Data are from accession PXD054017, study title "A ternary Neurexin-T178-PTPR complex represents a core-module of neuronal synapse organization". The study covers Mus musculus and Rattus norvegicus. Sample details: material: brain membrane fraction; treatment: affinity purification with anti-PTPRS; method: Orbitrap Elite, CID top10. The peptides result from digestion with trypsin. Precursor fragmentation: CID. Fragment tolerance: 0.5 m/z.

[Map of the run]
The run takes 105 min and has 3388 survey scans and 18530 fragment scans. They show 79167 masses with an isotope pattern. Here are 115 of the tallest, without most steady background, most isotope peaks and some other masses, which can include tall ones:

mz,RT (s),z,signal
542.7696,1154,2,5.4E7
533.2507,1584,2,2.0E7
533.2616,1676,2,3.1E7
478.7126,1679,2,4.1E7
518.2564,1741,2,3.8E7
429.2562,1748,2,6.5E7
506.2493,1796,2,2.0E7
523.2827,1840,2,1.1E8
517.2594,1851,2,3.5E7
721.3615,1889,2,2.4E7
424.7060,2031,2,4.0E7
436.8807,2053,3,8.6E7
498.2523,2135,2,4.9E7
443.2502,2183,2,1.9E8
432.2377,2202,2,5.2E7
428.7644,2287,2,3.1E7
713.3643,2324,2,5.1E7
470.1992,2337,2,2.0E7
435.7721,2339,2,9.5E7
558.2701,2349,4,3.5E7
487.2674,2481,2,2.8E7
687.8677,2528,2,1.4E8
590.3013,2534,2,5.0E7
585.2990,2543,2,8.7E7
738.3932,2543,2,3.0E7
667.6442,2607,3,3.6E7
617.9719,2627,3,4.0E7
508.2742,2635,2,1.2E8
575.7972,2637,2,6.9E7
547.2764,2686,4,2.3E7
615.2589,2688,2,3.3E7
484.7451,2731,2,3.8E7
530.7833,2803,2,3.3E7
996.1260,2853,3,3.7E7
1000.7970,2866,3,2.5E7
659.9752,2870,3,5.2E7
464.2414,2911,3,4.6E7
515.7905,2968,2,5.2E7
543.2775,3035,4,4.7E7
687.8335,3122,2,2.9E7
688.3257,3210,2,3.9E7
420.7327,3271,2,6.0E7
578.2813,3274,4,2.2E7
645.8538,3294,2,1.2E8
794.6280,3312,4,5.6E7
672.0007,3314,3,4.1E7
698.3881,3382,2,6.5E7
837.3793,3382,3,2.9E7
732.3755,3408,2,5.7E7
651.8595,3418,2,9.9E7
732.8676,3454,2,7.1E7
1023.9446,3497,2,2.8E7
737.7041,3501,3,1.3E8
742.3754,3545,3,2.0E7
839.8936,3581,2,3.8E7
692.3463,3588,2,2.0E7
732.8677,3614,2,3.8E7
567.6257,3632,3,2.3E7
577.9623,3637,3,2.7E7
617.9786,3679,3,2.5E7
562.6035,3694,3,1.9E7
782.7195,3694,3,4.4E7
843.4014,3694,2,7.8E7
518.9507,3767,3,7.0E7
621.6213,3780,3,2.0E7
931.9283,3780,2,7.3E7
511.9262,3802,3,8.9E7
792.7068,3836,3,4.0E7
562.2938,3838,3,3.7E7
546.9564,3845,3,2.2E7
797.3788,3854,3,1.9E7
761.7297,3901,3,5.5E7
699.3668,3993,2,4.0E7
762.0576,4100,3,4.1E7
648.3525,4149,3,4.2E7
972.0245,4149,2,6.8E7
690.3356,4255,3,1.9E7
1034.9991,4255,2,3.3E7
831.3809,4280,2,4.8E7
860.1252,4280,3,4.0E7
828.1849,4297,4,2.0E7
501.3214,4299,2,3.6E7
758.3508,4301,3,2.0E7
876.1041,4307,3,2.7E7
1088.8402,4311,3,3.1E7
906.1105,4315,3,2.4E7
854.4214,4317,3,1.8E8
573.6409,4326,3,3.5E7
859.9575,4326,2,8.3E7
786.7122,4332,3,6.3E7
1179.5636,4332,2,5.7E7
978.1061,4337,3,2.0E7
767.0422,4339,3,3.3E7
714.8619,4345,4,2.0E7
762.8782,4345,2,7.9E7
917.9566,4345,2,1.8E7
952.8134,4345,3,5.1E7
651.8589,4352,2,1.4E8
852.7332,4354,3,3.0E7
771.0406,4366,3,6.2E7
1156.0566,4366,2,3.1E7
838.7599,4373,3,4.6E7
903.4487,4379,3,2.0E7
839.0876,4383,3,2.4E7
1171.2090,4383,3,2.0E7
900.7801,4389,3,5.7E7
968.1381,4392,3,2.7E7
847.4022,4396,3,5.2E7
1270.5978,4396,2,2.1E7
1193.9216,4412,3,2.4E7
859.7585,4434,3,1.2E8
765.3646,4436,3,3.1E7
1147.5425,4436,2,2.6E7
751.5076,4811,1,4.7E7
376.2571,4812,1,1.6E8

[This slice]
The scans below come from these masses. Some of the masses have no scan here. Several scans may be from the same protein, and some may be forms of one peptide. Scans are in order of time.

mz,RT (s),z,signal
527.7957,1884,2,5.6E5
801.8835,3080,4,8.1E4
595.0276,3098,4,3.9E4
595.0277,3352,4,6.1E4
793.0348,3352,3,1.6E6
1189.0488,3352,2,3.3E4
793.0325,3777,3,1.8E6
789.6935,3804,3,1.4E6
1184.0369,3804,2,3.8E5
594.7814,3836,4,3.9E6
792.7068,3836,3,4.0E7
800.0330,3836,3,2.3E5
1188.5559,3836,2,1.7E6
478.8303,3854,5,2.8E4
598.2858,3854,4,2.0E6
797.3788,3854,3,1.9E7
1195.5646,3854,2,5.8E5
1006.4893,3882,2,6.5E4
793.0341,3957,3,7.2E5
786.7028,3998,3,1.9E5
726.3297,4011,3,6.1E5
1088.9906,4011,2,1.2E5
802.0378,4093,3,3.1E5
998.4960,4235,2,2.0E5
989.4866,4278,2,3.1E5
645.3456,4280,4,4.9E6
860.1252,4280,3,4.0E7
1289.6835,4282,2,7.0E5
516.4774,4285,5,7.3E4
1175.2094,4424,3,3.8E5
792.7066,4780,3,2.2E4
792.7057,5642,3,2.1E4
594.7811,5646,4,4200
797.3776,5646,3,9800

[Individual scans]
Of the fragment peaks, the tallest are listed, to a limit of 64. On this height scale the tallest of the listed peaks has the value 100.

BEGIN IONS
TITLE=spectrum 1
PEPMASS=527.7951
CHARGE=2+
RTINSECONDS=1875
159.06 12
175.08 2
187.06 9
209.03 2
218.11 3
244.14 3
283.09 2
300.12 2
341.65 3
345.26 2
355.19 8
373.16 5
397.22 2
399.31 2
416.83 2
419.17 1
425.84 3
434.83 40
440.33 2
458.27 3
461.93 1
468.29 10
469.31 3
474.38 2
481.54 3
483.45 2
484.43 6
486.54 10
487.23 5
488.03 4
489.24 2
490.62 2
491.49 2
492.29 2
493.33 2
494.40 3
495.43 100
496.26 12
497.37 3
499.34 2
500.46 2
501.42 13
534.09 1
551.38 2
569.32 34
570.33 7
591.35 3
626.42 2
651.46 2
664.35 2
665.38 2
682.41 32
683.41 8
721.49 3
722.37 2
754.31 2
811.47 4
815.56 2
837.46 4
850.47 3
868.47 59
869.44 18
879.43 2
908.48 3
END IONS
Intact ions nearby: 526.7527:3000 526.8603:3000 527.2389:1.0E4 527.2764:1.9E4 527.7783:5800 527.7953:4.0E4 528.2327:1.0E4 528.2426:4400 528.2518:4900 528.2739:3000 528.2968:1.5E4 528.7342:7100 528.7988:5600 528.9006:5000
Peak annotations: 218.11 is y2 +AK; 468.29 is y4 +IH; 569.32 is y5 +T; 682.41 is y6 +I; 811.47 is y7 +E; 868.47 is y8 +G; 434.83 is y8(2+); 484.43 is y9(2+) +V; 187.06 is b2 +SV; 244.14 is b3 +G; 373.16 is b4 +E; 837.46 is b8; 908.48 is b9 +A; 551.38 is y5-H2O; 664.35 is y6-H2O; 850.47 is y8-H2O; 159.06 is a2; 345.26 is a4; 458.27 is a5; 355.19 is y3 or b4-H2O; 469.31 is y4 M+1; 570.33 is y5 M+1; 683.41 is y6 M+1; 869.44 is y8 M+1
Proposed peptide: SVGEITIHAK
Posterior probability: 99%
Could also be: n/a
From: Receptor-type tyrosine-protein phosphatase S (Ptprs, B0V2N1, Mus musculus)

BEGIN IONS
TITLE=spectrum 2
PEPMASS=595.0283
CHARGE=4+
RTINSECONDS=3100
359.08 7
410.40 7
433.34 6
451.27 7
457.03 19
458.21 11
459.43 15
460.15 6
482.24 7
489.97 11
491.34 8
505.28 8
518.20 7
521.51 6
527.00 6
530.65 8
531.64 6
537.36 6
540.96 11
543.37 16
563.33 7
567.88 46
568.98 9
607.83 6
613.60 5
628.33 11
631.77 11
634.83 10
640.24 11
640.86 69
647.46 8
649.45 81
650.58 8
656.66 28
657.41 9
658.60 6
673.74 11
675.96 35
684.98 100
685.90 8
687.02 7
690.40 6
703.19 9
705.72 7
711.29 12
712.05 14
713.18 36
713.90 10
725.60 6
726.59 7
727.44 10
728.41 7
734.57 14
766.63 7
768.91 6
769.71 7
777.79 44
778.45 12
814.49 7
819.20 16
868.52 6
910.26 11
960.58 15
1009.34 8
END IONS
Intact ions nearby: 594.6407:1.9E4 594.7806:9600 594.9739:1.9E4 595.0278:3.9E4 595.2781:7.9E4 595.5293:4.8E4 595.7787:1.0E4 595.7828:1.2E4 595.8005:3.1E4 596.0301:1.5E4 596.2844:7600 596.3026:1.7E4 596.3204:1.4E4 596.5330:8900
Peak annotations: 868.52 is y8; 649.45 is y12(2+); 684.98 is y13(2+) +A; 457.03 is y13(3+); 734.57 is y14(2+) +V; 814.49 is y15(2+) +C(+57.02); 960.58 is y17(2+) +YE; 640.86 is y17(3+); 712.05 is y19(3+) +NV; 359.08 is b3 +DEN; 910.26 is b7; 1009.34 is b8 +V; 675.96 is y13-H2O(2+)
Proposed peptide: DENVYEC(+57.02)VAQN(+0.98)SVGEITIHAK
Posterior probability: 50%
Could also be: DENVYEC(+57.02)VAQ(+0.98)NSVGEITIHAK, 35%; none of these, 15%
Localization is not certain.
From: Receptor-type tyrosine-protein phosphatase S (Ptprs, B0V2N1, Mus musculus)

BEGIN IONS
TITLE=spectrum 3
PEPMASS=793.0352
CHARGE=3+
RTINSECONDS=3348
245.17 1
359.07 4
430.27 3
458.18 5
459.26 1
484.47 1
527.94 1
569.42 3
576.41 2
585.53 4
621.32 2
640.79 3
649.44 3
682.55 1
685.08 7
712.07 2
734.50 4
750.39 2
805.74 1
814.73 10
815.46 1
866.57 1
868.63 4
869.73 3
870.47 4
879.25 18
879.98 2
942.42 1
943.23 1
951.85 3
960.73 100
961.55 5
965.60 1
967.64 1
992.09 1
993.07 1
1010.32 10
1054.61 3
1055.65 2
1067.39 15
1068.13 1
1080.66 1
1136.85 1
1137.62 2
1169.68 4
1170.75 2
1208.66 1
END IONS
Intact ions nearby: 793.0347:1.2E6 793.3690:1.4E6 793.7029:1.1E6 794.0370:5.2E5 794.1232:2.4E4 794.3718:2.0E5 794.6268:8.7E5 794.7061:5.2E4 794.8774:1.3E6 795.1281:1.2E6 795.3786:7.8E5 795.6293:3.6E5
Peak annotations: 569.42 is y5; 868.63 is y8 +GEI; 1054.61 is y10 +SV; 1169.68 is y11 +N(+0.98); 585.53 is y11(2+); 649.44 is y12(2+) +Q; 685.08 is y13(2+) +A; 734.50 is y14(2+) +V; 814.73 is y15(2+) +C(+57.02); 879.25 is y16(2+) +E; 960.73 is y17(2+) +Y; 1010.32 is y18(2+) +V; 1067.39 is y19(2+) +N; 359.07 is b3 +DEN; 458.18 is b4 +V; 430.27 is a4; 459.26 is b4 M+1; 1055.65 is y10 M+1; 1170.75 is y11 M+1
Proposed peptide: DENVYEC(+57.02)VAQN(+0.98)SVGEITIHAK
Posterior probability: 95%
Could also be: n/a
From: Receptor-type tyrosine-protein phosphatase S (Ptprs, B0V2N1, Mus musculus)

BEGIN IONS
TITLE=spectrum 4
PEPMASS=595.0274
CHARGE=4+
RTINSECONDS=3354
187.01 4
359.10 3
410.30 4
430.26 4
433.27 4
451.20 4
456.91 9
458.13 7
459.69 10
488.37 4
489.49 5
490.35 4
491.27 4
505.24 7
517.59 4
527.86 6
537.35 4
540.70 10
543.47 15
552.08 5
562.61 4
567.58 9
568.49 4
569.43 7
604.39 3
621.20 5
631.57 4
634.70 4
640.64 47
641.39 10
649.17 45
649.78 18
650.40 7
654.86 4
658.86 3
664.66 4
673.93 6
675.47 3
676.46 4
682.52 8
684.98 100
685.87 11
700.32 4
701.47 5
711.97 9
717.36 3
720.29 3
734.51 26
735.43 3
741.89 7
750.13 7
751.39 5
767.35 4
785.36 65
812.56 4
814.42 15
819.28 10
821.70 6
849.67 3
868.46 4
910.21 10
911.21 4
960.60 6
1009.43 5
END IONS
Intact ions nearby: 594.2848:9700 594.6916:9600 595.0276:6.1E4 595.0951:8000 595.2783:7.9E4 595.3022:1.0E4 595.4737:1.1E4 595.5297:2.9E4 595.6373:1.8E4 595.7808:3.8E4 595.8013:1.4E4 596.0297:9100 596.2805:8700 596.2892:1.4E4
Same neutral mass as scan 3, at another charge and at about the same time. Recurring here: scan 3's b3, y5, y8, y12(2+), y13(2+), y14(2+), y15(2+) and y17(2+).
Peak annotations: 569.43 is y5; 682.52 is y6 +I; 868.46 is y8 +GE; 527.86 is y10(2+) +SV; 649.17 is y12(2+) +QN(+0.98); 684.98 is y13(2+) +A; 456.91 is y13(3+); 734.51 is y14(2+) +V; 814.42 is y15(2+) +C(+57.02); 543.47 is y15(3+); 960.60 is y17(2+) +YE; 640.64 is y17(3+); 711.97 is y19(3+) +NV; 359.10 is b3 +DEN; 621.20 is b5 +VY; 750.13 is b6 +E; 910.21 is b7 +C(+57.02); 1009.43 is b8 +V; 540.70 is b9(2+) +A; 911.21 is b7 M+1
Proposed peptide: DENVYEC(+57.02)VAQN(+0.98)SVGEITIHAK
Posterior probability: 65%
Could also be: DENVYEC(+57.02)VAQ(+0.98)NSVGEITIHAK, 30%
Localization is not certain.
From: Receptor-type tyrosine-protein phosphatase S (Ptprs, B0V2N1, Mus musculus)

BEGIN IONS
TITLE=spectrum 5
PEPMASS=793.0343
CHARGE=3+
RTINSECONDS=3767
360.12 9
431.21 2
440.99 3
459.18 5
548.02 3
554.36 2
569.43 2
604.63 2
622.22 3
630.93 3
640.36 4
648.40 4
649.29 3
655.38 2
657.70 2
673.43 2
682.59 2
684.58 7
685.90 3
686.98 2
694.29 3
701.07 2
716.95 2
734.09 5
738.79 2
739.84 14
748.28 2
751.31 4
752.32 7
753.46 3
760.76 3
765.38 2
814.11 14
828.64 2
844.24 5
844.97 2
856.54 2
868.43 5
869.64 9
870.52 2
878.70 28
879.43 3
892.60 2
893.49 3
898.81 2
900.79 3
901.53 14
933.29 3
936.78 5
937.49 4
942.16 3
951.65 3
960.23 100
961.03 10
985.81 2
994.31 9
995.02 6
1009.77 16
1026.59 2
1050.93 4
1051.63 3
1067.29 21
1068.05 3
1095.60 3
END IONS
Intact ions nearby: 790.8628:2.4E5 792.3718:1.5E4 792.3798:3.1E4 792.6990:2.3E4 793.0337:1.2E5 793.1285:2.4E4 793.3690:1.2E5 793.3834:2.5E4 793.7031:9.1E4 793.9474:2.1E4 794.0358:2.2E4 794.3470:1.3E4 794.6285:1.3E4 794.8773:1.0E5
Same precursor as scan 3, but 7 min later. A modification may sit on another residue here, which would move the fragments between the two sites. Shared peaks include that scan's y5, y8, y13(2+) and y19(2+).
Peak annotations: 569.43 is y5; 868.43 is y8 +GEI; 684.58 is y13(2+); 814.11 is y15(2+) +C(+57.02)V; 878.70 is y16(2+) +E; 960.23 is y17(2+) +Y; 1009.77 is y18(2+) +V; 1067.29 is y19(2+) +N(+0.98); 360.12 is b3 +DEN(+0.98); 459.18 is b4 +V; 622.22 is b5 +Y; 751.31 is b6 +E; 869.64 is y16-H2O(2+)
Proposed peptide: DEN(+0.98)VYEC(+57.02)VAQNSVGEITIHAK
Posterior probability: 98%
Could also be: n/a
From: Receptor-type tyrosine-protein phosphatase S (Ptprs, B0V2N1, Mus musculus)

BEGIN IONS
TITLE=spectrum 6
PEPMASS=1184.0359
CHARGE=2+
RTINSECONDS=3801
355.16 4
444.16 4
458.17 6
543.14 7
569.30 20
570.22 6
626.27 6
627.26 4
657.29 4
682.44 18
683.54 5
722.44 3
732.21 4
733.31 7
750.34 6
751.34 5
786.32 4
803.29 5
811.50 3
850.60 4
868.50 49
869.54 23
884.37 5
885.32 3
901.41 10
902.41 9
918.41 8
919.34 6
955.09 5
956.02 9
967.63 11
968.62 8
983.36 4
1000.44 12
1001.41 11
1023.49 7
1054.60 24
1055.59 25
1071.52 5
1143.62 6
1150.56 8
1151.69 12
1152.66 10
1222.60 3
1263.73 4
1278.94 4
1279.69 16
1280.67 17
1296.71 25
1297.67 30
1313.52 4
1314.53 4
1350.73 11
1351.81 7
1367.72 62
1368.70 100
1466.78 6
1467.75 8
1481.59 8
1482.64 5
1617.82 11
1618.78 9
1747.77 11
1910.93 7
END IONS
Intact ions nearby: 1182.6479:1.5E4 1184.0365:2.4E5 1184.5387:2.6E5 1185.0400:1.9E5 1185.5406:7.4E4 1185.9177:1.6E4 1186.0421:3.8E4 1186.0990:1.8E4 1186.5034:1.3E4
Against scan 3, the neutral mass is about 10.03 Da lighter. Recurring here: that scan's b4, y5, y8 and y10.
Peak annotations: 355.16 is y3 +HAK; 569.30 is y5 +TI; 682.44 is y6 +I; 811.50 is y7 +E; 868.50 is y8 +G; 967.63 is y9 +V; 1054.60 is y10 +S; 1296.71 is y12 +QN; 1367.72 is y13 +A; 1466.78 is y14 +V; 1617.82 is y15 +C(+47.98); 458.17 is b4; 750.34 is b6 +YE; 901.41 is b7 +C(+47.98); 1000.44 is b8 +V; 1071.52 is b9 +A; 1313.52 is b11 +QN; 850.60 is y8-H2O; 1150.56 is y11-H2O; 1151.69 is y11-NH3; 1279.69 is y12-NH3; 1350.73 is y13-NH3; 732.21 is b6-H2O; 733.31 is b6-NH3; 884.37 is b7-NH3; 983.36 is b8-NH3; 1481.59 is b13-H2O; 722.44 is a6; 570.22 is y5 M+1; 683.54 is y6 M+1; 869.54 is y8 M+1; 885.32 is b7-NH3 M+1; 968.62 is y9 M+1; 1152.66 is y11-NH3 M+1; 1351.81 is y13-NH3 M+1; 1618.78 is y15 M+1
Proposed peptide: DENVYEC(+47.98)VAQNSVGEITIHAK
Posterior probability: 90%
Could also be: n/a
From: Receptor-type tyrosine-protein phosphatase S (Ptprs, B0V2N1, Mus musculus)

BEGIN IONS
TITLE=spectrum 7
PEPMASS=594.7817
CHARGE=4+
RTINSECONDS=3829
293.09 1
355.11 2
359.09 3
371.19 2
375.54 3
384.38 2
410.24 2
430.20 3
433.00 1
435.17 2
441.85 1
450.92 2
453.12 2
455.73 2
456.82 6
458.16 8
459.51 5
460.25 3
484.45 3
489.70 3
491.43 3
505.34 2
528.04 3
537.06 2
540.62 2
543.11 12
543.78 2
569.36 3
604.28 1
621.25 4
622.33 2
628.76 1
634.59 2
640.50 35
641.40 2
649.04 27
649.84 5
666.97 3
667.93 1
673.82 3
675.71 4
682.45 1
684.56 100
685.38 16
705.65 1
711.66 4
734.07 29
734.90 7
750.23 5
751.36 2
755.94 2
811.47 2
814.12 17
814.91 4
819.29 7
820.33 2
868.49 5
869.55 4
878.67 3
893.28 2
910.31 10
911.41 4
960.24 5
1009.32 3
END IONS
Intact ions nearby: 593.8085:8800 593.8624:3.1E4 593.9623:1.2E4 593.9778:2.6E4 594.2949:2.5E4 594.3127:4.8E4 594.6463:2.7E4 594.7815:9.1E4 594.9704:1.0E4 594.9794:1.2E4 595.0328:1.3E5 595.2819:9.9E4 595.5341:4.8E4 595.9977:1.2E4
Relative to scan 5, this peptide measures about 0.98 Da lighter. The peaks in common include scan 5's y5, y8, y13(2+), y15(2+) and y16(2+).
Peak annotations: 569.36 is y5; 868.49 is y8 +GEI; 649.04 is y12(2+); 684.56 is y13(2+) +A; 734.07 is y14(2+) +V; 814.12 is y15(2+) +C(+57.02); 543.11 is y15(3+); 878.67 is y16(2+) +E; 640.50 is y17(3+) +Y; 359.09 is b3 +DEN; 458.16 is b4 +V; 621.25 is b5 +Y; 750.23 is b6 +E; 910.31 is b7 +C(+57.02); 1009.32 is b8 +V; 430.20 is a4; 622.33 is b5 M+1; 751.36 is b6 M+1; 869.55 is y8 M+1; 911.41 is b7 M+1
Proposed peptide: DENVYEC(+57.02)VAQNSVGEITIHAK
Posterior probability: 99%
Could also be: n/a
From: Receptor-type tyrosine-protein phosphatase S (Ptprs, B0V2N1, Mus musculus)

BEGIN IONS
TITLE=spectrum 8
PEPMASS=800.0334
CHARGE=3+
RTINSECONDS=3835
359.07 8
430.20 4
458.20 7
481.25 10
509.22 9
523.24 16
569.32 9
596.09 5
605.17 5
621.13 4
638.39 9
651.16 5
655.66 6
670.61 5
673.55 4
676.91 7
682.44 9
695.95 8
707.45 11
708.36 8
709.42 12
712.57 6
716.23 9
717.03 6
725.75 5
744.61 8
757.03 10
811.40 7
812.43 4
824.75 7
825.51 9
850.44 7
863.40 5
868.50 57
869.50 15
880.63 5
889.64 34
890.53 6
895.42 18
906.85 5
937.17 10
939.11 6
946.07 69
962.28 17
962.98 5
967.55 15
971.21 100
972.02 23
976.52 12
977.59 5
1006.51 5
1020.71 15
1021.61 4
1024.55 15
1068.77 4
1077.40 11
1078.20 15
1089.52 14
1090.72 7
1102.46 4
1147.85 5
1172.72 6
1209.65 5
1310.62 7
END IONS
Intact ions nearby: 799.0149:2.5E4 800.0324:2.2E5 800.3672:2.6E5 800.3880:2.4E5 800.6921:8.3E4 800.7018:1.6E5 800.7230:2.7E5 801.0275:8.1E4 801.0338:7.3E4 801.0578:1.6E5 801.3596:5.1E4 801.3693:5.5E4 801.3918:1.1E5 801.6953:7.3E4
Peak annotations: no ion series assigned
Proposed peptide: unknown

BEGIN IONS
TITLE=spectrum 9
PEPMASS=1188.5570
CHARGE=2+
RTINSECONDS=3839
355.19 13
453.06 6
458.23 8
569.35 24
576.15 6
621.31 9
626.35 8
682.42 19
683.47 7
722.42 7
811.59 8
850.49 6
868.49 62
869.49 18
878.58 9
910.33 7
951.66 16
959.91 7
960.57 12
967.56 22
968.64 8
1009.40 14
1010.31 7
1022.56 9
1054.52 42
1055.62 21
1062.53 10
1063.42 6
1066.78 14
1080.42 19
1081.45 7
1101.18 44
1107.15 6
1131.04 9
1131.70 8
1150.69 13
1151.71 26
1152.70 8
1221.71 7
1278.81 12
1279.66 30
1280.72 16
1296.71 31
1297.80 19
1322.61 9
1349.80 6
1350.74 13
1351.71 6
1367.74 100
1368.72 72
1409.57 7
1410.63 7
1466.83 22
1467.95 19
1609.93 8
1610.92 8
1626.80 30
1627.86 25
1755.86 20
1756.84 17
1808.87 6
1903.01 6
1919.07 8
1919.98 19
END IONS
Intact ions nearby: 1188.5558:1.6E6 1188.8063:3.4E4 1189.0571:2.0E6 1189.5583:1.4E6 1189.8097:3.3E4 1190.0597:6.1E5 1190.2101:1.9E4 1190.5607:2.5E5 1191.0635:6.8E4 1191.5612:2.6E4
The same neutral mass as scan 7, in a different charge state and at about the same time. Shared peaks include scan 7's b4, b5, b7, b8, y5, y8 and y16(2+).
Peak annotations: 355.19 is y3 +HAK; 569.35 is y5 +TI; 682.42 is y6 +I; 811.59 is y7 +E; 868.49 is y8 +G; 967.56 is y9 +V; 1054.52 is y10 +S; 1296.71 is y12 +QN; 1367.74 is y13 +A; 1466.83 is y14 +V; 1626.80 is y15 +C(+57.02); 1755.86 is y16 +E; 878.58 is y16(2+); 1919.07 is y17 +Y; 959.91 is y17(2+); 1066.78 is y19(2+) +NV; 1131.04 is y20(2+) +E; 458.23 is b4; 621.31 is b5 +Y; 910.33 is b7 +EC(+57.02); 1009.40 is b8 +V; 1080.42 is b9 +A; 1322.61 is b11 +QN; 1409.57 is b12 +S; 850.49 is y8-H2O; 1150.69 is y11-H2O; 1279.66 is y12-NH3; 1349.80 is y13-H2O; 1350.74 is y13-NH3; 1609.93 is y15-NH3; 1062.53 is b9-H2O; 722.42 is a6; 683.47 is y6 M+1; 869.49 is y8 M+1; 968.64 is y9 M+1; 1010.31 is b8 M+1; 1055.62 is y10 M+1; 1081.45 is b9 M+1; 1280.72 is y12-NH3 M+1; 1297.80 is y12 M+1; 1351.71 is y13-NH3 M+1; 1368.72 is y13 M+1; 1410.63 is b12 M+1; 1467.95 is y14 M+1; 1610.92 is y15-NH3 M+1; 1627.86 is y15 M+1; 1756.84 is y16 M+1
Proposed peptide: DENVYEC(+57.02)VAQNSVGEITIHAK
Posterior probability: 99%
Could also be: n/a
From: Receptor-type tyrosine-protein phosphatase S (Ptprs, B0V2N1, Mus musculus)

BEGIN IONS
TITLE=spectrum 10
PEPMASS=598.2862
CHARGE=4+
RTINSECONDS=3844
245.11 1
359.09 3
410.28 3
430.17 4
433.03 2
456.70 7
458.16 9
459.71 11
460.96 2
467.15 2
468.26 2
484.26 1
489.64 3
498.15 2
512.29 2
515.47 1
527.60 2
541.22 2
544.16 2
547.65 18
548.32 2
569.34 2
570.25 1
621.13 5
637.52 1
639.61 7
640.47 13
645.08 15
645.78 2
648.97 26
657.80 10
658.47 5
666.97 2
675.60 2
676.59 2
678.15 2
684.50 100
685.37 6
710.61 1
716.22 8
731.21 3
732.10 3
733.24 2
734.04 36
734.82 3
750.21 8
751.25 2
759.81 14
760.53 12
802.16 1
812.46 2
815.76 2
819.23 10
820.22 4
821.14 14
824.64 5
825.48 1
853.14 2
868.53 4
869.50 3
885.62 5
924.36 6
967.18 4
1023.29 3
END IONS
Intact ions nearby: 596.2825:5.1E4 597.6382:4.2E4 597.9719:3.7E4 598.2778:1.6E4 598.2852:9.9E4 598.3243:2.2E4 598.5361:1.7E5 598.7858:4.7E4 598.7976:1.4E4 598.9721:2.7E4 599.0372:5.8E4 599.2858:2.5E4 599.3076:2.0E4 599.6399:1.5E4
Compared with scan 9, the neutral mass is about 14.02 Da heavier. The peaks in common include that scan's b4, b5 and y8. Shifted by that mass, divided by the ion's charge: scan 9's b7 to 924.36, b8 to 1023.29, y16(2+) to 885.62, y17(2+) to 967.18.
Peak annotations: 868.53 is y8; 648.97 is y12(2+); 684.50 is y13(2+) +A; 734.04 is y14(2+) +V; 821.14 is y15(2+) +C(+71.04); 885.62 is y16(2+) +E; 967.18 is y17(2+) +Y; 645.08 is y17(3+); 716.22 is y19(3+) +NV; 359.09 is b3 +DEN; 458.16 is b4 +V; 621.13 is b5 +Y; 750.21 is b6 +E; 924.36 is b7 +C(+71.04); 1023.29 is b8 +V; 547.65 is y15(3+) or b9(2+); 751.25 is b6 M+1; 869.50 is y8 M+1
Proposed peptide: DENVYEC(+71.04)VAQNSVGEITIHAK
Posterior probability: 90%
Could also be: n/a
From: Receptor-type tyrosine-protein phosphatase S (Ptprs, B0V2N1, Mus musculus)

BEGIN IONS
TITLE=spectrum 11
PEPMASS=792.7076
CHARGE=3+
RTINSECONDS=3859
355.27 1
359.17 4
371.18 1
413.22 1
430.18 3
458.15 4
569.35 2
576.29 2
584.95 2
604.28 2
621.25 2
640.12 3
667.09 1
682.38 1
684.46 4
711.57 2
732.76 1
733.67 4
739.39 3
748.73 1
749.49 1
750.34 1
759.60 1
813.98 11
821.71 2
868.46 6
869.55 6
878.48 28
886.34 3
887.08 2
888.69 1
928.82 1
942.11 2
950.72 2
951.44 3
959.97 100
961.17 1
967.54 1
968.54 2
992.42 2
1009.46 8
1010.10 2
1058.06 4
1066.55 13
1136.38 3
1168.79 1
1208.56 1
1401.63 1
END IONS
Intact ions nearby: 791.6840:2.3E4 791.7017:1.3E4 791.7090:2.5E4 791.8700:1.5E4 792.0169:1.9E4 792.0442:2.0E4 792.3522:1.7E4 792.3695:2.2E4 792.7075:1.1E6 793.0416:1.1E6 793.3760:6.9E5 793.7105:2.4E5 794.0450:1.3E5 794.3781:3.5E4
Same neutral mass as scan 9, at another charge and at about the same time. The peaks in common include scan 9's b4, y8, y16(2+), y17(2+) and y19(2+).
Peak annotations: 868.46 is y8; 684.46 is y13(2+); 813.98 is y15(2+) +C(+57.02)V; 878.48 is y16(2+) +E; 959.97 is y17(2+) +Y; 1066.55 is y19(2+) +NV; 359.17 is b3 +DEN; 458.15 is b4 +V; 604.28 is b5-NH3; 430.18 is a4; 1009.46 is b8 or y18(2+)
Proposed peptide: DENVYEC(+57.02)VAQNSVGEITIHAK
Posterior probability: 99%
Could also be: n/a
From: Receptor-type tyrosine-protein phosphatase S (Ptprs, B0V2N1, Mus musculus)

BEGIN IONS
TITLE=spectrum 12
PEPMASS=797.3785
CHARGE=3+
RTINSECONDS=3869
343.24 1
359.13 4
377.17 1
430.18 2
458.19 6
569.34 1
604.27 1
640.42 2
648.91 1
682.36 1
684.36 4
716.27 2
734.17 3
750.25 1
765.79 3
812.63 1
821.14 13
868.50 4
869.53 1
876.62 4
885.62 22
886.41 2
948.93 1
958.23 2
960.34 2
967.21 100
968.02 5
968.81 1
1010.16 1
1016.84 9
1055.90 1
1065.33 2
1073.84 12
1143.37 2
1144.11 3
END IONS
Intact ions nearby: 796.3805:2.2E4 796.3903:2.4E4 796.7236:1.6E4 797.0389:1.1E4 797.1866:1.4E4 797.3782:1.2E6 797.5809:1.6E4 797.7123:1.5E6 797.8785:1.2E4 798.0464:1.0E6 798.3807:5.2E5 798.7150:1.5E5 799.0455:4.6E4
The same neutral mass as scan 10, at another charge and at about the same time. Recurring here: that scan's b4, b6, y8, y13(2+), y14(2+), y15(2+), y16(2+) and y17(2+).
Peak annotations: 868.50 is y8; 684.36 is y13(2+); 734.17 is y14(2+) +V; 821.14 is y15(2+) +C(+71.04); 885.62 is y16(2+) +E; 967.21 is y17(2+) +Y; 1016.84 is y18(2+) +V; 1073.84 is y19(2+) +N; 359.13 is b3 +DEN; 458.19 is b4 +V; 750.25 is b6 +YE; 876.62 is y16-H2O(2+); 430.18 is a4; 869.53 is y8 M+1
Proposed peptide: DENVYEC(+71.04)VAQNSVGEITIHAK
Posterior probability: 85%
Could also be: none of these, 15%
From: Receptor-type tyrosine-protein phosphatase S (Ptprs, B0V2N1, Mus musculus)

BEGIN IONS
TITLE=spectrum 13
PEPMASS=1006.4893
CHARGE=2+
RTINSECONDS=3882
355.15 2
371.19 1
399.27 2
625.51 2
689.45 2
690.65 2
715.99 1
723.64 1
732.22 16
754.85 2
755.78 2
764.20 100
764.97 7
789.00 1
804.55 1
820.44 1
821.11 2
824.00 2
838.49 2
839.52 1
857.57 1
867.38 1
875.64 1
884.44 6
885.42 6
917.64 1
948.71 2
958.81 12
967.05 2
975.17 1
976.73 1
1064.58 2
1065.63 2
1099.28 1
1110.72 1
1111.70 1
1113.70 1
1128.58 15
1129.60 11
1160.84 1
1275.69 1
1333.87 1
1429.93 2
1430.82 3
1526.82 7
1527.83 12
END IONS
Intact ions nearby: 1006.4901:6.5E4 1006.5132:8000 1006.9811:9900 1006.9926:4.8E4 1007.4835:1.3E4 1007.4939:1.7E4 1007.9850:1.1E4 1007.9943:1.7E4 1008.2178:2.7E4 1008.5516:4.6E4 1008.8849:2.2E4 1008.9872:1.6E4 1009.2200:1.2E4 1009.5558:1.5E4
Peak annotations: 689.45 is y6; 1128.58 is y10; 1526.82 is y14; 764.20 is y14(2+); 884.44 is b8; 1527.83 is b14; 1129.60 is y10 M+1
Proposed peptide: EDQLPPGFPNIDM(+15.99)GPQLK
Posterior probability: 99%
Could also be: n/a
From: Receptor-type tyrosine-protein phosphatase S (Ptprs, B0V2N1, Mus musculus)

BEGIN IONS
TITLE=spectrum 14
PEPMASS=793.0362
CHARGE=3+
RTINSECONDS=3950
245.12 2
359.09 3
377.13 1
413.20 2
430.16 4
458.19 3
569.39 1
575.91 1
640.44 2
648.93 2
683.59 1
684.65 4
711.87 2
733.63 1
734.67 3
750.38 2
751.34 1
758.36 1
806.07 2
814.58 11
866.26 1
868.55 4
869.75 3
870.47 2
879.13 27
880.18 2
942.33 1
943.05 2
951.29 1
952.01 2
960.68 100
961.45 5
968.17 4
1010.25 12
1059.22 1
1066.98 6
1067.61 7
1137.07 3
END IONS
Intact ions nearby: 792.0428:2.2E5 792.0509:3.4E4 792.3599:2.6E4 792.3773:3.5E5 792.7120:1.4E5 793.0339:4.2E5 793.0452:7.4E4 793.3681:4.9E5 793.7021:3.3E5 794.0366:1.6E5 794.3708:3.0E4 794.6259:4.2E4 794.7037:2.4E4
Same precursor as scan 3, but 10 min later. The peaks in common include scan 3's b4, y8, y14(2+), y15(2+), y16(2+), y17(2+), y18(2+) and y19(2+).
Peak annotations: 868.55 is y8; 734.67 is y14(2+); 814.58 is y15(2+) +C(+57.02); 879.13 is y16(2+) +E; 960.68 is y17(2+) +Y; 1010.25 is y18(2+) +V; 1066.98 is y19(2+) +N; 245.12 is b2 +DE; 359.09 is b3 +N; 458.19 is b4 +V; 750.38 is b6 +YE; 640.44 is y12-H2O(2+); 430.16 is a4; 751.34 is b6 M+1
Proposed peptide: DENVYEC(+57.02)VAQN(+0.98)SVGEITIHAK
Posterior probability: 55%
Could also be: DENVYEC(+57.02)VAQ(+0.98)NSVGEITIHAK, 35%
Localization is not certain.
From: Receptor-type tyrosine-protein phosphatase S (Ptprs, B0V2N1, Mus musculus)

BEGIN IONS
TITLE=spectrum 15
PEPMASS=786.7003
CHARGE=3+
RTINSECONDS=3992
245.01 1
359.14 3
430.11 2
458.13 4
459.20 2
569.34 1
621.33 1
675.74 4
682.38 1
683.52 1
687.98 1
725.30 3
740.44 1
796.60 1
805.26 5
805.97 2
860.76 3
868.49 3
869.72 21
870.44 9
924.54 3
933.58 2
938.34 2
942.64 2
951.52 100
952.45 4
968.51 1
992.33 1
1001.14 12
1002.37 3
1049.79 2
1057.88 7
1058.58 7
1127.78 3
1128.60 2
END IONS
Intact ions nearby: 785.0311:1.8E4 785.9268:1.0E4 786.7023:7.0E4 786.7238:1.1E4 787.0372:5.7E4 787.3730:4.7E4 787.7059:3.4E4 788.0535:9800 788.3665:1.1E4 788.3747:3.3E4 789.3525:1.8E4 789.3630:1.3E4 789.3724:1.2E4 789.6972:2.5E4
Against scan 7, the neutral mass is about 18.02 Da lighter. The peaks in common include that scan's b3, b4 and y8. Shifted by that mass, divided by the ion's charge: scan 7's y13(2+) to 675.74, y15(2+) to 805.26, y16(2+) to 869.72.
Peak annotations: 868.49 is y8; 675.74 is y13(2+); 805.26 is y15(2+) +C(+57.02)V; 869.72 is y16(2+) +E; 1057.88 is y19(2+) +NVY; 359.14 is b3 +DEN; 458.13 is b4 +V; 430.11 is a4
Proposed peptide: DENVYEC(+57.02)VAQNS(-18.01)VGEITIHAK
Posterior probability: 70%
Could also be: DENVYEC(+57.02)VAQNSVGE(-18.01)ITIHAK, 10%; none of these, 20%
Localization is not certain.
From: Receptor-type tyrosine-protein phosphatase S (Ptprs, B0V2N1, Mus musculus), if the peptide is right

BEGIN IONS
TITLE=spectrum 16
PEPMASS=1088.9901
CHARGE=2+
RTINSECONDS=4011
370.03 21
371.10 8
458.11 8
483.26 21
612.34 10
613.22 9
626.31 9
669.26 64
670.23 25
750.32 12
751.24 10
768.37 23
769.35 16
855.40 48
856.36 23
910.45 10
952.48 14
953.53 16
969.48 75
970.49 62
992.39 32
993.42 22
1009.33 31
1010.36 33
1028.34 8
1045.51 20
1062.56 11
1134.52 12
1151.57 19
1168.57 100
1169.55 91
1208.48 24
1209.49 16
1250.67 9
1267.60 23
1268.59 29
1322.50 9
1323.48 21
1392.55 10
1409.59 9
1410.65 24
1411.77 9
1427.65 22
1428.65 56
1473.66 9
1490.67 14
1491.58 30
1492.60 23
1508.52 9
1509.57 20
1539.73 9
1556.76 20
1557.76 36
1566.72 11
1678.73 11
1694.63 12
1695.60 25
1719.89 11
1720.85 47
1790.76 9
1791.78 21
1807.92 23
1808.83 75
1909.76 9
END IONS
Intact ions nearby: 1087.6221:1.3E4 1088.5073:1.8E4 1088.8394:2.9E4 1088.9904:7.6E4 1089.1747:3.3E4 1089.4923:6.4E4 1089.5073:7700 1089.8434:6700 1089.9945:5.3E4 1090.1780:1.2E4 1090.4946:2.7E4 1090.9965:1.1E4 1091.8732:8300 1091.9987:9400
Compared with scan 7, the neutral mass is about 199.13 Da lighter. Shared peaks include scan 7's b4, b6 and b8. Shifted by that mass: that scan's y5 to 370.03 (y3 here), y8 to 669.26 (y6 here).
Peak annotations: 370.03 is y3 +TIH; 483.26 is y4 +I; 612.34 is y5 +E; 669.26 is y6 +G; 768.37 is y7 +V; 855.40 is y8 +S; 969.48 is y9 +N; 1168.57 is y11 +AQ; 1267.60 is y12 +V; 1427.65 is y13 +C(+57.02); 1556.76 is y14 +E; 1719.89 is y15 +Y; 458.11 is b4; 750.32 is b6 +YE; 1009.33 is b8 +C(+57.02)V; 1208.48 is b10 +AQ; 1322.50 is b11 +N; 1409.59 is b12 +S; 1508.52 is b13 +V; 1694.63 is b15 +GE; 952.48 is y9-NH3; 1151.57 is y11-NH3; 1250.67 is y12-NH3; 1410.65 is y13-NH3; 1539.73 is y14-NH3; 992.39 is b8-NH3; 1392.55 is b12-NH3; 1490.67 is b13-H2O; 1491.58 is b13-NH3; 1790.76 is b16-NH3; 670.23 is y6 M+1; 856.36 is y8 M+1; 993.42 is b8-NH3 M+1; 1169.55 is y11 M+1; 1209.49 is b10 M+1; 1411.77 is y13-NH3 M+1; 1492.60 is b13-NH3 M+1
Proposed peptide: DENVYEC(+57.02)VAQNSVGEITIH
Posterior probability: 99%
Could also be: n/a
From: Receptor-type tyrosine-protein phosphatase S (Ptprs, B0V2N1, Mus musculus)

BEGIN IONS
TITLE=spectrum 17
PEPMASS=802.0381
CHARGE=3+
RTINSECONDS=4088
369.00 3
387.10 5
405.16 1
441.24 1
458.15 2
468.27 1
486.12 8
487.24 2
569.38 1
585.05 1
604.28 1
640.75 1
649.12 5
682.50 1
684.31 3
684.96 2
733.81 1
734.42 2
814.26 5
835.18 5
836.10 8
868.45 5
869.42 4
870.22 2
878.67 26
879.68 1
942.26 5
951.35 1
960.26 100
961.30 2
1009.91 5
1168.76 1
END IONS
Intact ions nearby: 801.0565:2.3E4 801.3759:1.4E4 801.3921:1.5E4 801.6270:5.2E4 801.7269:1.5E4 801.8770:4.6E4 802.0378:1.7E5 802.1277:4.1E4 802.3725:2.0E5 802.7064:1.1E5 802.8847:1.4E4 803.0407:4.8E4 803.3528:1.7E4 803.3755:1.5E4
Against scan 11, this peptide measures about 27.99 Da heavier. Shared peaks include that scan's y8, y13(2+), y16(2+) and y17(2+). Shifted by that mass: scan 11's b3 to 387.10, b4 to 486.12.
Peak annotations: 868.45 is y8; 684.31 is y13(2+); 878.67 is y16(2+) +EC(+57.02)V; 960.26 is y17(2+) +Y; 1009.91 is y18(2+) +V; 387.10 is b3 +(+27.99)-DEN; 486.12 is b4 +V; 369.00 is b3-H2O; 458.15 is a4; 487.24 is b4 M+1
Proposed peptide: (+27.99)-DENVYEC(+57.02)VAQNSVGEITIHAK
Posterior probability: 85%
Could also be: none of these, 15%
From: Receptor-type tyrosine-protein phosphatase S (Ptprs, B0V2N1, Mus musculus)

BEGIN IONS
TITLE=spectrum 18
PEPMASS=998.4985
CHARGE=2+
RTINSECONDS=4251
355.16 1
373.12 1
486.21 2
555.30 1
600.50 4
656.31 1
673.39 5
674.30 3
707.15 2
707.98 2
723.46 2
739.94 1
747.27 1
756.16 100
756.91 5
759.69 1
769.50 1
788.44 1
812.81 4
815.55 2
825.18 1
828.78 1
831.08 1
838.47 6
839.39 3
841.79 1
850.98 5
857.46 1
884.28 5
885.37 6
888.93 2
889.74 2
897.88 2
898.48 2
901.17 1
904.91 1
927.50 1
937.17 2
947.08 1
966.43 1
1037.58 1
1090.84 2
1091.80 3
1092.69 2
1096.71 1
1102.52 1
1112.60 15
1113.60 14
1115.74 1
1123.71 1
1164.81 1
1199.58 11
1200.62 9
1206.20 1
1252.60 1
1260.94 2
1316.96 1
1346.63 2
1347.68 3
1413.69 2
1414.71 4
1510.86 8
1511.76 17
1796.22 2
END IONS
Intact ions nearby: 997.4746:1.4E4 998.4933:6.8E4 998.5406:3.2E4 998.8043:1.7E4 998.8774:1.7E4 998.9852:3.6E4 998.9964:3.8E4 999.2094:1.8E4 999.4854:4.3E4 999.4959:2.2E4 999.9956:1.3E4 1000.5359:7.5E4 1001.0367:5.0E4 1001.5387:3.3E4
Against scan 13, the neutral mass is about 15.98 Da lighter. Moved by the same mass, divided by the ion's charge: scan 13's b14 to 1511.76, y6 to 673.39, y10 to 1112.60, y14 to 1510.86, y14(2+) to 756.16.
Peak annotations: 673.39 is y6; 1112.60 is y10; 1510.86 is y14; 756.16 is y14(2+); 812.81 is y15(2+) +L; 1511.76 is b14
Proposed peptide: EDQLPPGFPNIDMGPQLK
Posterior probability: 90%
Could also be: n/a
From: Receptor-type tyrosine-protein phosphatase S (Ptprs, B0V2N1, Mus musculus)

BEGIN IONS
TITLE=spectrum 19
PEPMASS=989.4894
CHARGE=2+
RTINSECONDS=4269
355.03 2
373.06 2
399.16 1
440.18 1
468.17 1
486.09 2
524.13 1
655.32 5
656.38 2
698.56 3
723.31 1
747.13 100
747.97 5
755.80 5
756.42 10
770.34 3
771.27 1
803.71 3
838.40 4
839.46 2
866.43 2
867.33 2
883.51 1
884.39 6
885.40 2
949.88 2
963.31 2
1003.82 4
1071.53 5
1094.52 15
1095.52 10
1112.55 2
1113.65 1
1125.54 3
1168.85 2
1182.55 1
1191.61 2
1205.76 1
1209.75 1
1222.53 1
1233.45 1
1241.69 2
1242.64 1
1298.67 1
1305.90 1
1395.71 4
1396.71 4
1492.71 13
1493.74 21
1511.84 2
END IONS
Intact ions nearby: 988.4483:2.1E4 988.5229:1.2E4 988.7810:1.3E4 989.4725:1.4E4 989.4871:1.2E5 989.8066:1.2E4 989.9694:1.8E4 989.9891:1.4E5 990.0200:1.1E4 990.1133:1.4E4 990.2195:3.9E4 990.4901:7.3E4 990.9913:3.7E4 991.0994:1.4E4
Peak annotations: no ion series assigned
Proposed peptide: unidentified

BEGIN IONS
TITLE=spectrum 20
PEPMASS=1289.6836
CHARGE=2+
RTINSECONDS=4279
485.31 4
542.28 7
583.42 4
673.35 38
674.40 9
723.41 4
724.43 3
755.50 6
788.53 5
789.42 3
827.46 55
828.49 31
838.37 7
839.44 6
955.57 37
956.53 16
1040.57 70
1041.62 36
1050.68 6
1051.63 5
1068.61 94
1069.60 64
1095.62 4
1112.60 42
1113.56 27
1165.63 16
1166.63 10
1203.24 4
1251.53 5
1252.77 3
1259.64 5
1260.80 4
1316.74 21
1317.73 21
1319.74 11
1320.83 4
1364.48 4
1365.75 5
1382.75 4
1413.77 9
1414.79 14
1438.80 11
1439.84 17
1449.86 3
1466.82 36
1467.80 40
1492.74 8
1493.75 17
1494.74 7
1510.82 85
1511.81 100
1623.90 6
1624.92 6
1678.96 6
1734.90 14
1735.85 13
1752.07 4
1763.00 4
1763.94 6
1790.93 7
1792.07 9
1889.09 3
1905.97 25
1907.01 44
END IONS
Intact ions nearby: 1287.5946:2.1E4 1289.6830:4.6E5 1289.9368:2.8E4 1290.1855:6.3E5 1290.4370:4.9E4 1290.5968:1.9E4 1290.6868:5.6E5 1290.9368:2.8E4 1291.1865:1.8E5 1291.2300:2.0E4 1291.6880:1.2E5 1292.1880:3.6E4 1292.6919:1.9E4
Against scan 18, the neutral mass is about 582.37 Da heavier. Shared peaks include that scan's y6, y10 and y14.
Peak annotations: 485.31 is y4; 542.28 is y5 +G; 673.35 is y6 +M; 788.53 is y7 +D; 1112.60 is y10 +PNI; 1259.64 is y11 +F; 1316.74 is y12 +G; 1413.77 is y13 +P; 1510.82 is y14 +P; 1623.90 is y15 +L; 1752.07 is y16 +Q; 583.42 is b5; 827.46 is b7 +ED; 955.57 is b8 +Q; 1068.61 is b9 +L; 1165.63 is b10 +P; 1319.74 is b12 +PG; 1466.82 is b13 +F; 1790.93 is b16 +PNI; 1905.97 is b17 +D; 1095.62 is y10-NH3; 1492.74 is y14-H2O; 1493.75 is y14-NH3; 1734.90 is y16-NH3; 1050.68 is b9-H2O; 1449.86 is b13-NH3; 1889.09 is b17-NH3; 1040.57 is a9; 1438.80 is a13; 1763.00 is a16; 674.40 is y6 M+1; 789.42 is y7 M+1; 828.49 is b7 M+1; 956.53 is b8 M+1; 1069.60 is b9 M+1; 1113.56 is y10 M+1; 1166.63 is b10 M+1; 1260.80 is y11 M+1; 1317.73 is y12 M+1; 1320.83 is b12 M+1; 1467.80 is b13 M+1; 1494.74 is y14-NH3 M+1; 1511.81 is y14 M+1; 1624.92 is y15 M+1; 1735.85 is y16-NH3 M+1; 1792.07 is b16 M+1
Proposed peptide: LTVLREDQLPPGFPNIDMGPQLK
Posterior probability: 99%
Could also be: n/a
From: Receptor-type tyrosine-protein phosphatase S (Ptprs, B0V2N1, Mus musculus)

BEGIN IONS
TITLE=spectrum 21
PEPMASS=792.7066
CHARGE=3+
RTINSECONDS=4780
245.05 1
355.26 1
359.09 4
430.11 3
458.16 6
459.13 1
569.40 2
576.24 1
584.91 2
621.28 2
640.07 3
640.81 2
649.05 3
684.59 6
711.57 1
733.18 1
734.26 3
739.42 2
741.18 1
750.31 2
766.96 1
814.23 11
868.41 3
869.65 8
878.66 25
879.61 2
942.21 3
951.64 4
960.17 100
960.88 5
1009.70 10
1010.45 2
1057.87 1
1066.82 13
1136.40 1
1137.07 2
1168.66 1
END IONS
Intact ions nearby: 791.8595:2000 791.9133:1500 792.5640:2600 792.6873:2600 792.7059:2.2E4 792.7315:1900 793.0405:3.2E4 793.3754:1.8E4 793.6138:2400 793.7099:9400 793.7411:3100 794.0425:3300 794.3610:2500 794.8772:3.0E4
The same neutral mass as scan 7, in a different charge state, but 16 min later. Recurring here: that scan's b4, b5, b6, y8, y12(2+), y13(2+), y15(2+) and y16(2+).
Peak annotations: 868.41 is y8; 1168.66 is y11 +NSV; 649.05 is y12(2+) +Q; 684.59 is y13(2+) +A; 814.23 is y15(2+) +C(+57.02)V; 878.66 is y16(2+) +E; 960.17 is y17(2+) +Y; 1009.70 is y18(2+) +V; 1066.82 is y19(2+) +N; 245.05 is b2 +DE; 359.09 is b3 +N; 458.16 is b4 +V; 621.28 is b5 +Y; 750.31 is b6 +E; 869.65 is y16-H2O(2+); 430.11 is a4; 459.13 is b4 M+1
Proposed peptide: DENVYEC(+57.02)VAQNSVGEITIHAK
Posterior probability: 99%
Could also be: n/a
From: Receptor-type tyrosine-protein phosphatase S (Ptprs, B0V2N1, Mus musculus)

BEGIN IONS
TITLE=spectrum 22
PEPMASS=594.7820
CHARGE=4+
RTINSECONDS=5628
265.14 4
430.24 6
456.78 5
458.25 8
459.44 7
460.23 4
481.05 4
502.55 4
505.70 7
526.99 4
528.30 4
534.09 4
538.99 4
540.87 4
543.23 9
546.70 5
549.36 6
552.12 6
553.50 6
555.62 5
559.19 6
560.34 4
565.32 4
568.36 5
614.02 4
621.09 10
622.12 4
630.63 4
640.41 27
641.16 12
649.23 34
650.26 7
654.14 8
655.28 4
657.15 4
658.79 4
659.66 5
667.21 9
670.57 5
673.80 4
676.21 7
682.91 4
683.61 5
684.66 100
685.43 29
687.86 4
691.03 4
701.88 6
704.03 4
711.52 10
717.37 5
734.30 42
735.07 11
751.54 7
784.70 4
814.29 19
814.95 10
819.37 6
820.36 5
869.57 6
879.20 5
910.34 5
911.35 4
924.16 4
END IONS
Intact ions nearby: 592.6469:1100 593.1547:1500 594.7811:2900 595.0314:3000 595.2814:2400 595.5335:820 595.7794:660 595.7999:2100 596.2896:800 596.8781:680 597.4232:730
Same neutral mass as scan 9, in a different charge state, but 30 min later. Shared peaks include that scan's b4, b5 and b7.
Peak annotations: 649.23 is y12(2+); 684.66 is y13(2+) +A; 734.30 is y14(2+) +V; 814.29 is y15(2+) +C(+57.02); 543.23 is y15(3+); 711.52 is y19(3+); 458.25 is b4; 621.09 is b5 +Y; 910.34 is b7 +EC(+57.02); 622.12 is b5 M+1
Proposed peptide: DENVYEC(+57.02)VAQNSVGEITIHAK
Posterior probability: 90%
Could also be: n/a
From: Receptor-type tyrosine-protein phosphatase S (Ptprs, B0V2N1, Mus musculus)

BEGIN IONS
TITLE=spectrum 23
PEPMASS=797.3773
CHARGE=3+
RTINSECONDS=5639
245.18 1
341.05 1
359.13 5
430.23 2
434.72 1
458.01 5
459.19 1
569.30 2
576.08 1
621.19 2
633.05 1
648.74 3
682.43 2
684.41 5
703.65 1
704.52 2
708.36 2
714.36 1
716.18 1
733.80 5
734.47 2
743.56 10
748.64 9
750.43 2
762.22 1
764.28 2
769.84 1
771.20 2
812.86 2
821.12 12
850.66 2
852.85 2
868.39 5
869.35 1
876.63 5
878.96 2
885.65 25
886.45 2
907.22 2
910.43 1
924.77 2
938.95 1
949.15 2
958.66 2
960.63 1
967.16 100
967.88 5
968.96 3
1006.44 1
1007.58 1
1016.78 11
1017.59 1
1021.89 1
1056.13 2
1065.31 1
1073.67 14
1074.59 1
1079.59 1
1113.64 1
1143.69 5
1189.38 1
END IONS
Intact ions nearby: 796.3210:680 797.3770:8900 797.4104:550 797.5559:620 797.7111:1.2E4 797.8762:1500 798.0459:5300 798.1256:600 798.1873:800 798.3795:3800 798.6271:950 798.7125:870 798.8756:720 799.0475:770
The same precursor as scan 12, but 29 min later. Shared peaks include scan 12's y8, y13(2+), y14(2+), y15(2+), y16(2+), y17(2+), y18(2+) and y19(2+).
Peak annotations: 682.43 is y6; 868.39 is y8 +GE; 648.74 is y12(2+); 684.41 is y13(2+) +A; 733.80 is y14(2+) +V; 821.12 is y15(2+) +C(+71.04); 885.65 is y16(2+) +E; 967.16 is y17(2+) +Y; 1016.78 is y18(2+) +V; 1073.67 is y19(2+) +N; 359.13 is b3 +DEN; 458.01 is b4 +V; 876.63 is y16-H2O(2+); 430.23 is a4; 459.19 is b4 M+1; 869.35 is y8 M+1
Proposed peptide: DENVYEC(+71.04)VAQNSVGEITIHAK
Posterior probability: 75%
Could also be: none of these, 25%
From: Receptor-type tyrosine-protein phosphatase S (Ptprs, B0V2N1, Mus musculus), if the peptide is right

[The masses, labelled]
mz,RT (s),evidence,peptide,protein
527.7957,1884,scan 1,SVGEITIHAK,Ptprs
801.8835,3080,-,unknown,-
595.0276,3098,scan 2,DENVYEC(+57.02)VAQN(+0.98)SVGEITIHAK (site uncertain),Ptprs
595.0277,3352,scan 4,DENVYEC(+57.02)VAQN(+0.98)SVGEITIHAK (site uncertain),Ptprs
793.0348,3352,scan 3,DENVYEC(+57.02)VAQN(+0.98)SVGEITIHAK,Ptprs
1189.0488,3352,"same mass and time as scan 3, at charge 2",DENVYEC(+57.02)VAQN(+0.98)SVGEITIHAK,Ptprs
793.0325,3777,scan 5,DEN(+0.98)VYEC(+57.02)VAQNSVGEITIHAK,Ptprs
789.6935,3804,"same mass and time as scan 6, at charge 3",DENVYEC(+47.98)VAQNSVGEITIHAK,Ptprs
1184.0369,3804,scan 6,DENVYEC(+47.98)VAQNSVGEITIHAK,Ptprs
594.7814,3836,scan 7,DENVYEC(+57.02)VAQNSVGEITIHAK,Ptprs
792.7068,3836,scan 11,DENVYEC(+57.02)VAQNSVGEITIHAK,Ptprs
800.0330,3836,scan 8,unknown,-
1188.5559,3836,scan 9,DENVYEC(+57.02)VAQNSVGEITIHAK,Ptprs
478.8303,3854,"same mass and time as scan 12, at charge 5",DENVYEC(+71.04)VAQNSVGEITIHAK,Ptprs
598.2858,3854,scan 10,DENVYEC(+71.04)VAQNSVGEITIHAK,Ptprs
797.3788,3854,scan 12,DENVYEC(+71.04)VAQNSVGEITIHAK,Ptprs
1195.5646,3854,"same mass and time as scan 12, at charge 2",DENVYEC(+71.04)VAQNSVGEITIHAK,Ptprs
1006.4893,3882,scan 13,EDQLPPGFPNIDM(+15.99)GPQLK,Ptprs
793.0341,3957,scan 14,DENVYEC(+57.02)VAQN(+0.98)SVGEITIHAK (site uncertain),Ptprs
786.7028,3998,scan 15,DENVYEC(+57.02)VAQNS(-18.01)VGEITIHAK (uncertain),"Ptprs, if the peptide is right"
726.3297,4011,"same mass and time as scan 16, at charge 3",DENVYEC(+57.02)VAQNSVGEITIH,Ptprs
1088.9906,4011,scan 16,DENVYEC(+57.02)VAQNSVGEITIH,Ptprs
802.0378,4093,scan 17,(+27.99)-DENVYEC(+57.02)VAQNSVGEITIHAK,Ptprs
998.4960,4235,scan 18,EDQLPPGFPNIDMGPQLK,Ptprs
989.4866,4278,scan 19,unknown,-
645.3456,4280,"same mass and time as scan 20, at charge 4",LTVLREDQLPPGFPNIDMGPQLK,Ptprs
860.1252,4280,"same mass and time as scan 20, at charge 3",LTVLREDQLPPGFPNIDMGPQLK,Ptprs
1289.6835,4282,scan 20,LTVLREDQLPPGFPNIDMGPQLK,Ptprs
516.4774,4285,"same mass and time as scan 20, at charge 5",LTVLREDQLPPGFPNIDMGPQLK,Ptprs
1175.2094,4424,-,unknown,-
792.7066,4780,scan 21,DENVYEC(+57.02)VAQNSVGEITIHAK,Ptprs
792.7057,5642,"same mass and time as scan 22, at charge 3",DENVYEC(+57.02)VAQNSVGEITIHAK,Ptprs
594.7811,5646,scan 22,DENVYEC(+57.02)VAQNSVGEITIHAK,Ptprs
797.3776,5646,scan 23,DENVYEC(+71.04)VAQNSVGEITIHAK (uncertain),"Ptprs, if the peptide is right"

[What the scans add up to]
- Scans 1, 2, 3, 4, 5, 6, 7, 9, 10, 11, 12, 13, 14, 16, 17, 18, 20, 21 and 22: 5 peptides of Receptor-type tyrosine-protein phosphatase S (Ptprs, B0V2N1, Mus musculus). These scans cover residues 101-144 of its 1907 residues. Scans 15 and 23 may belong here too.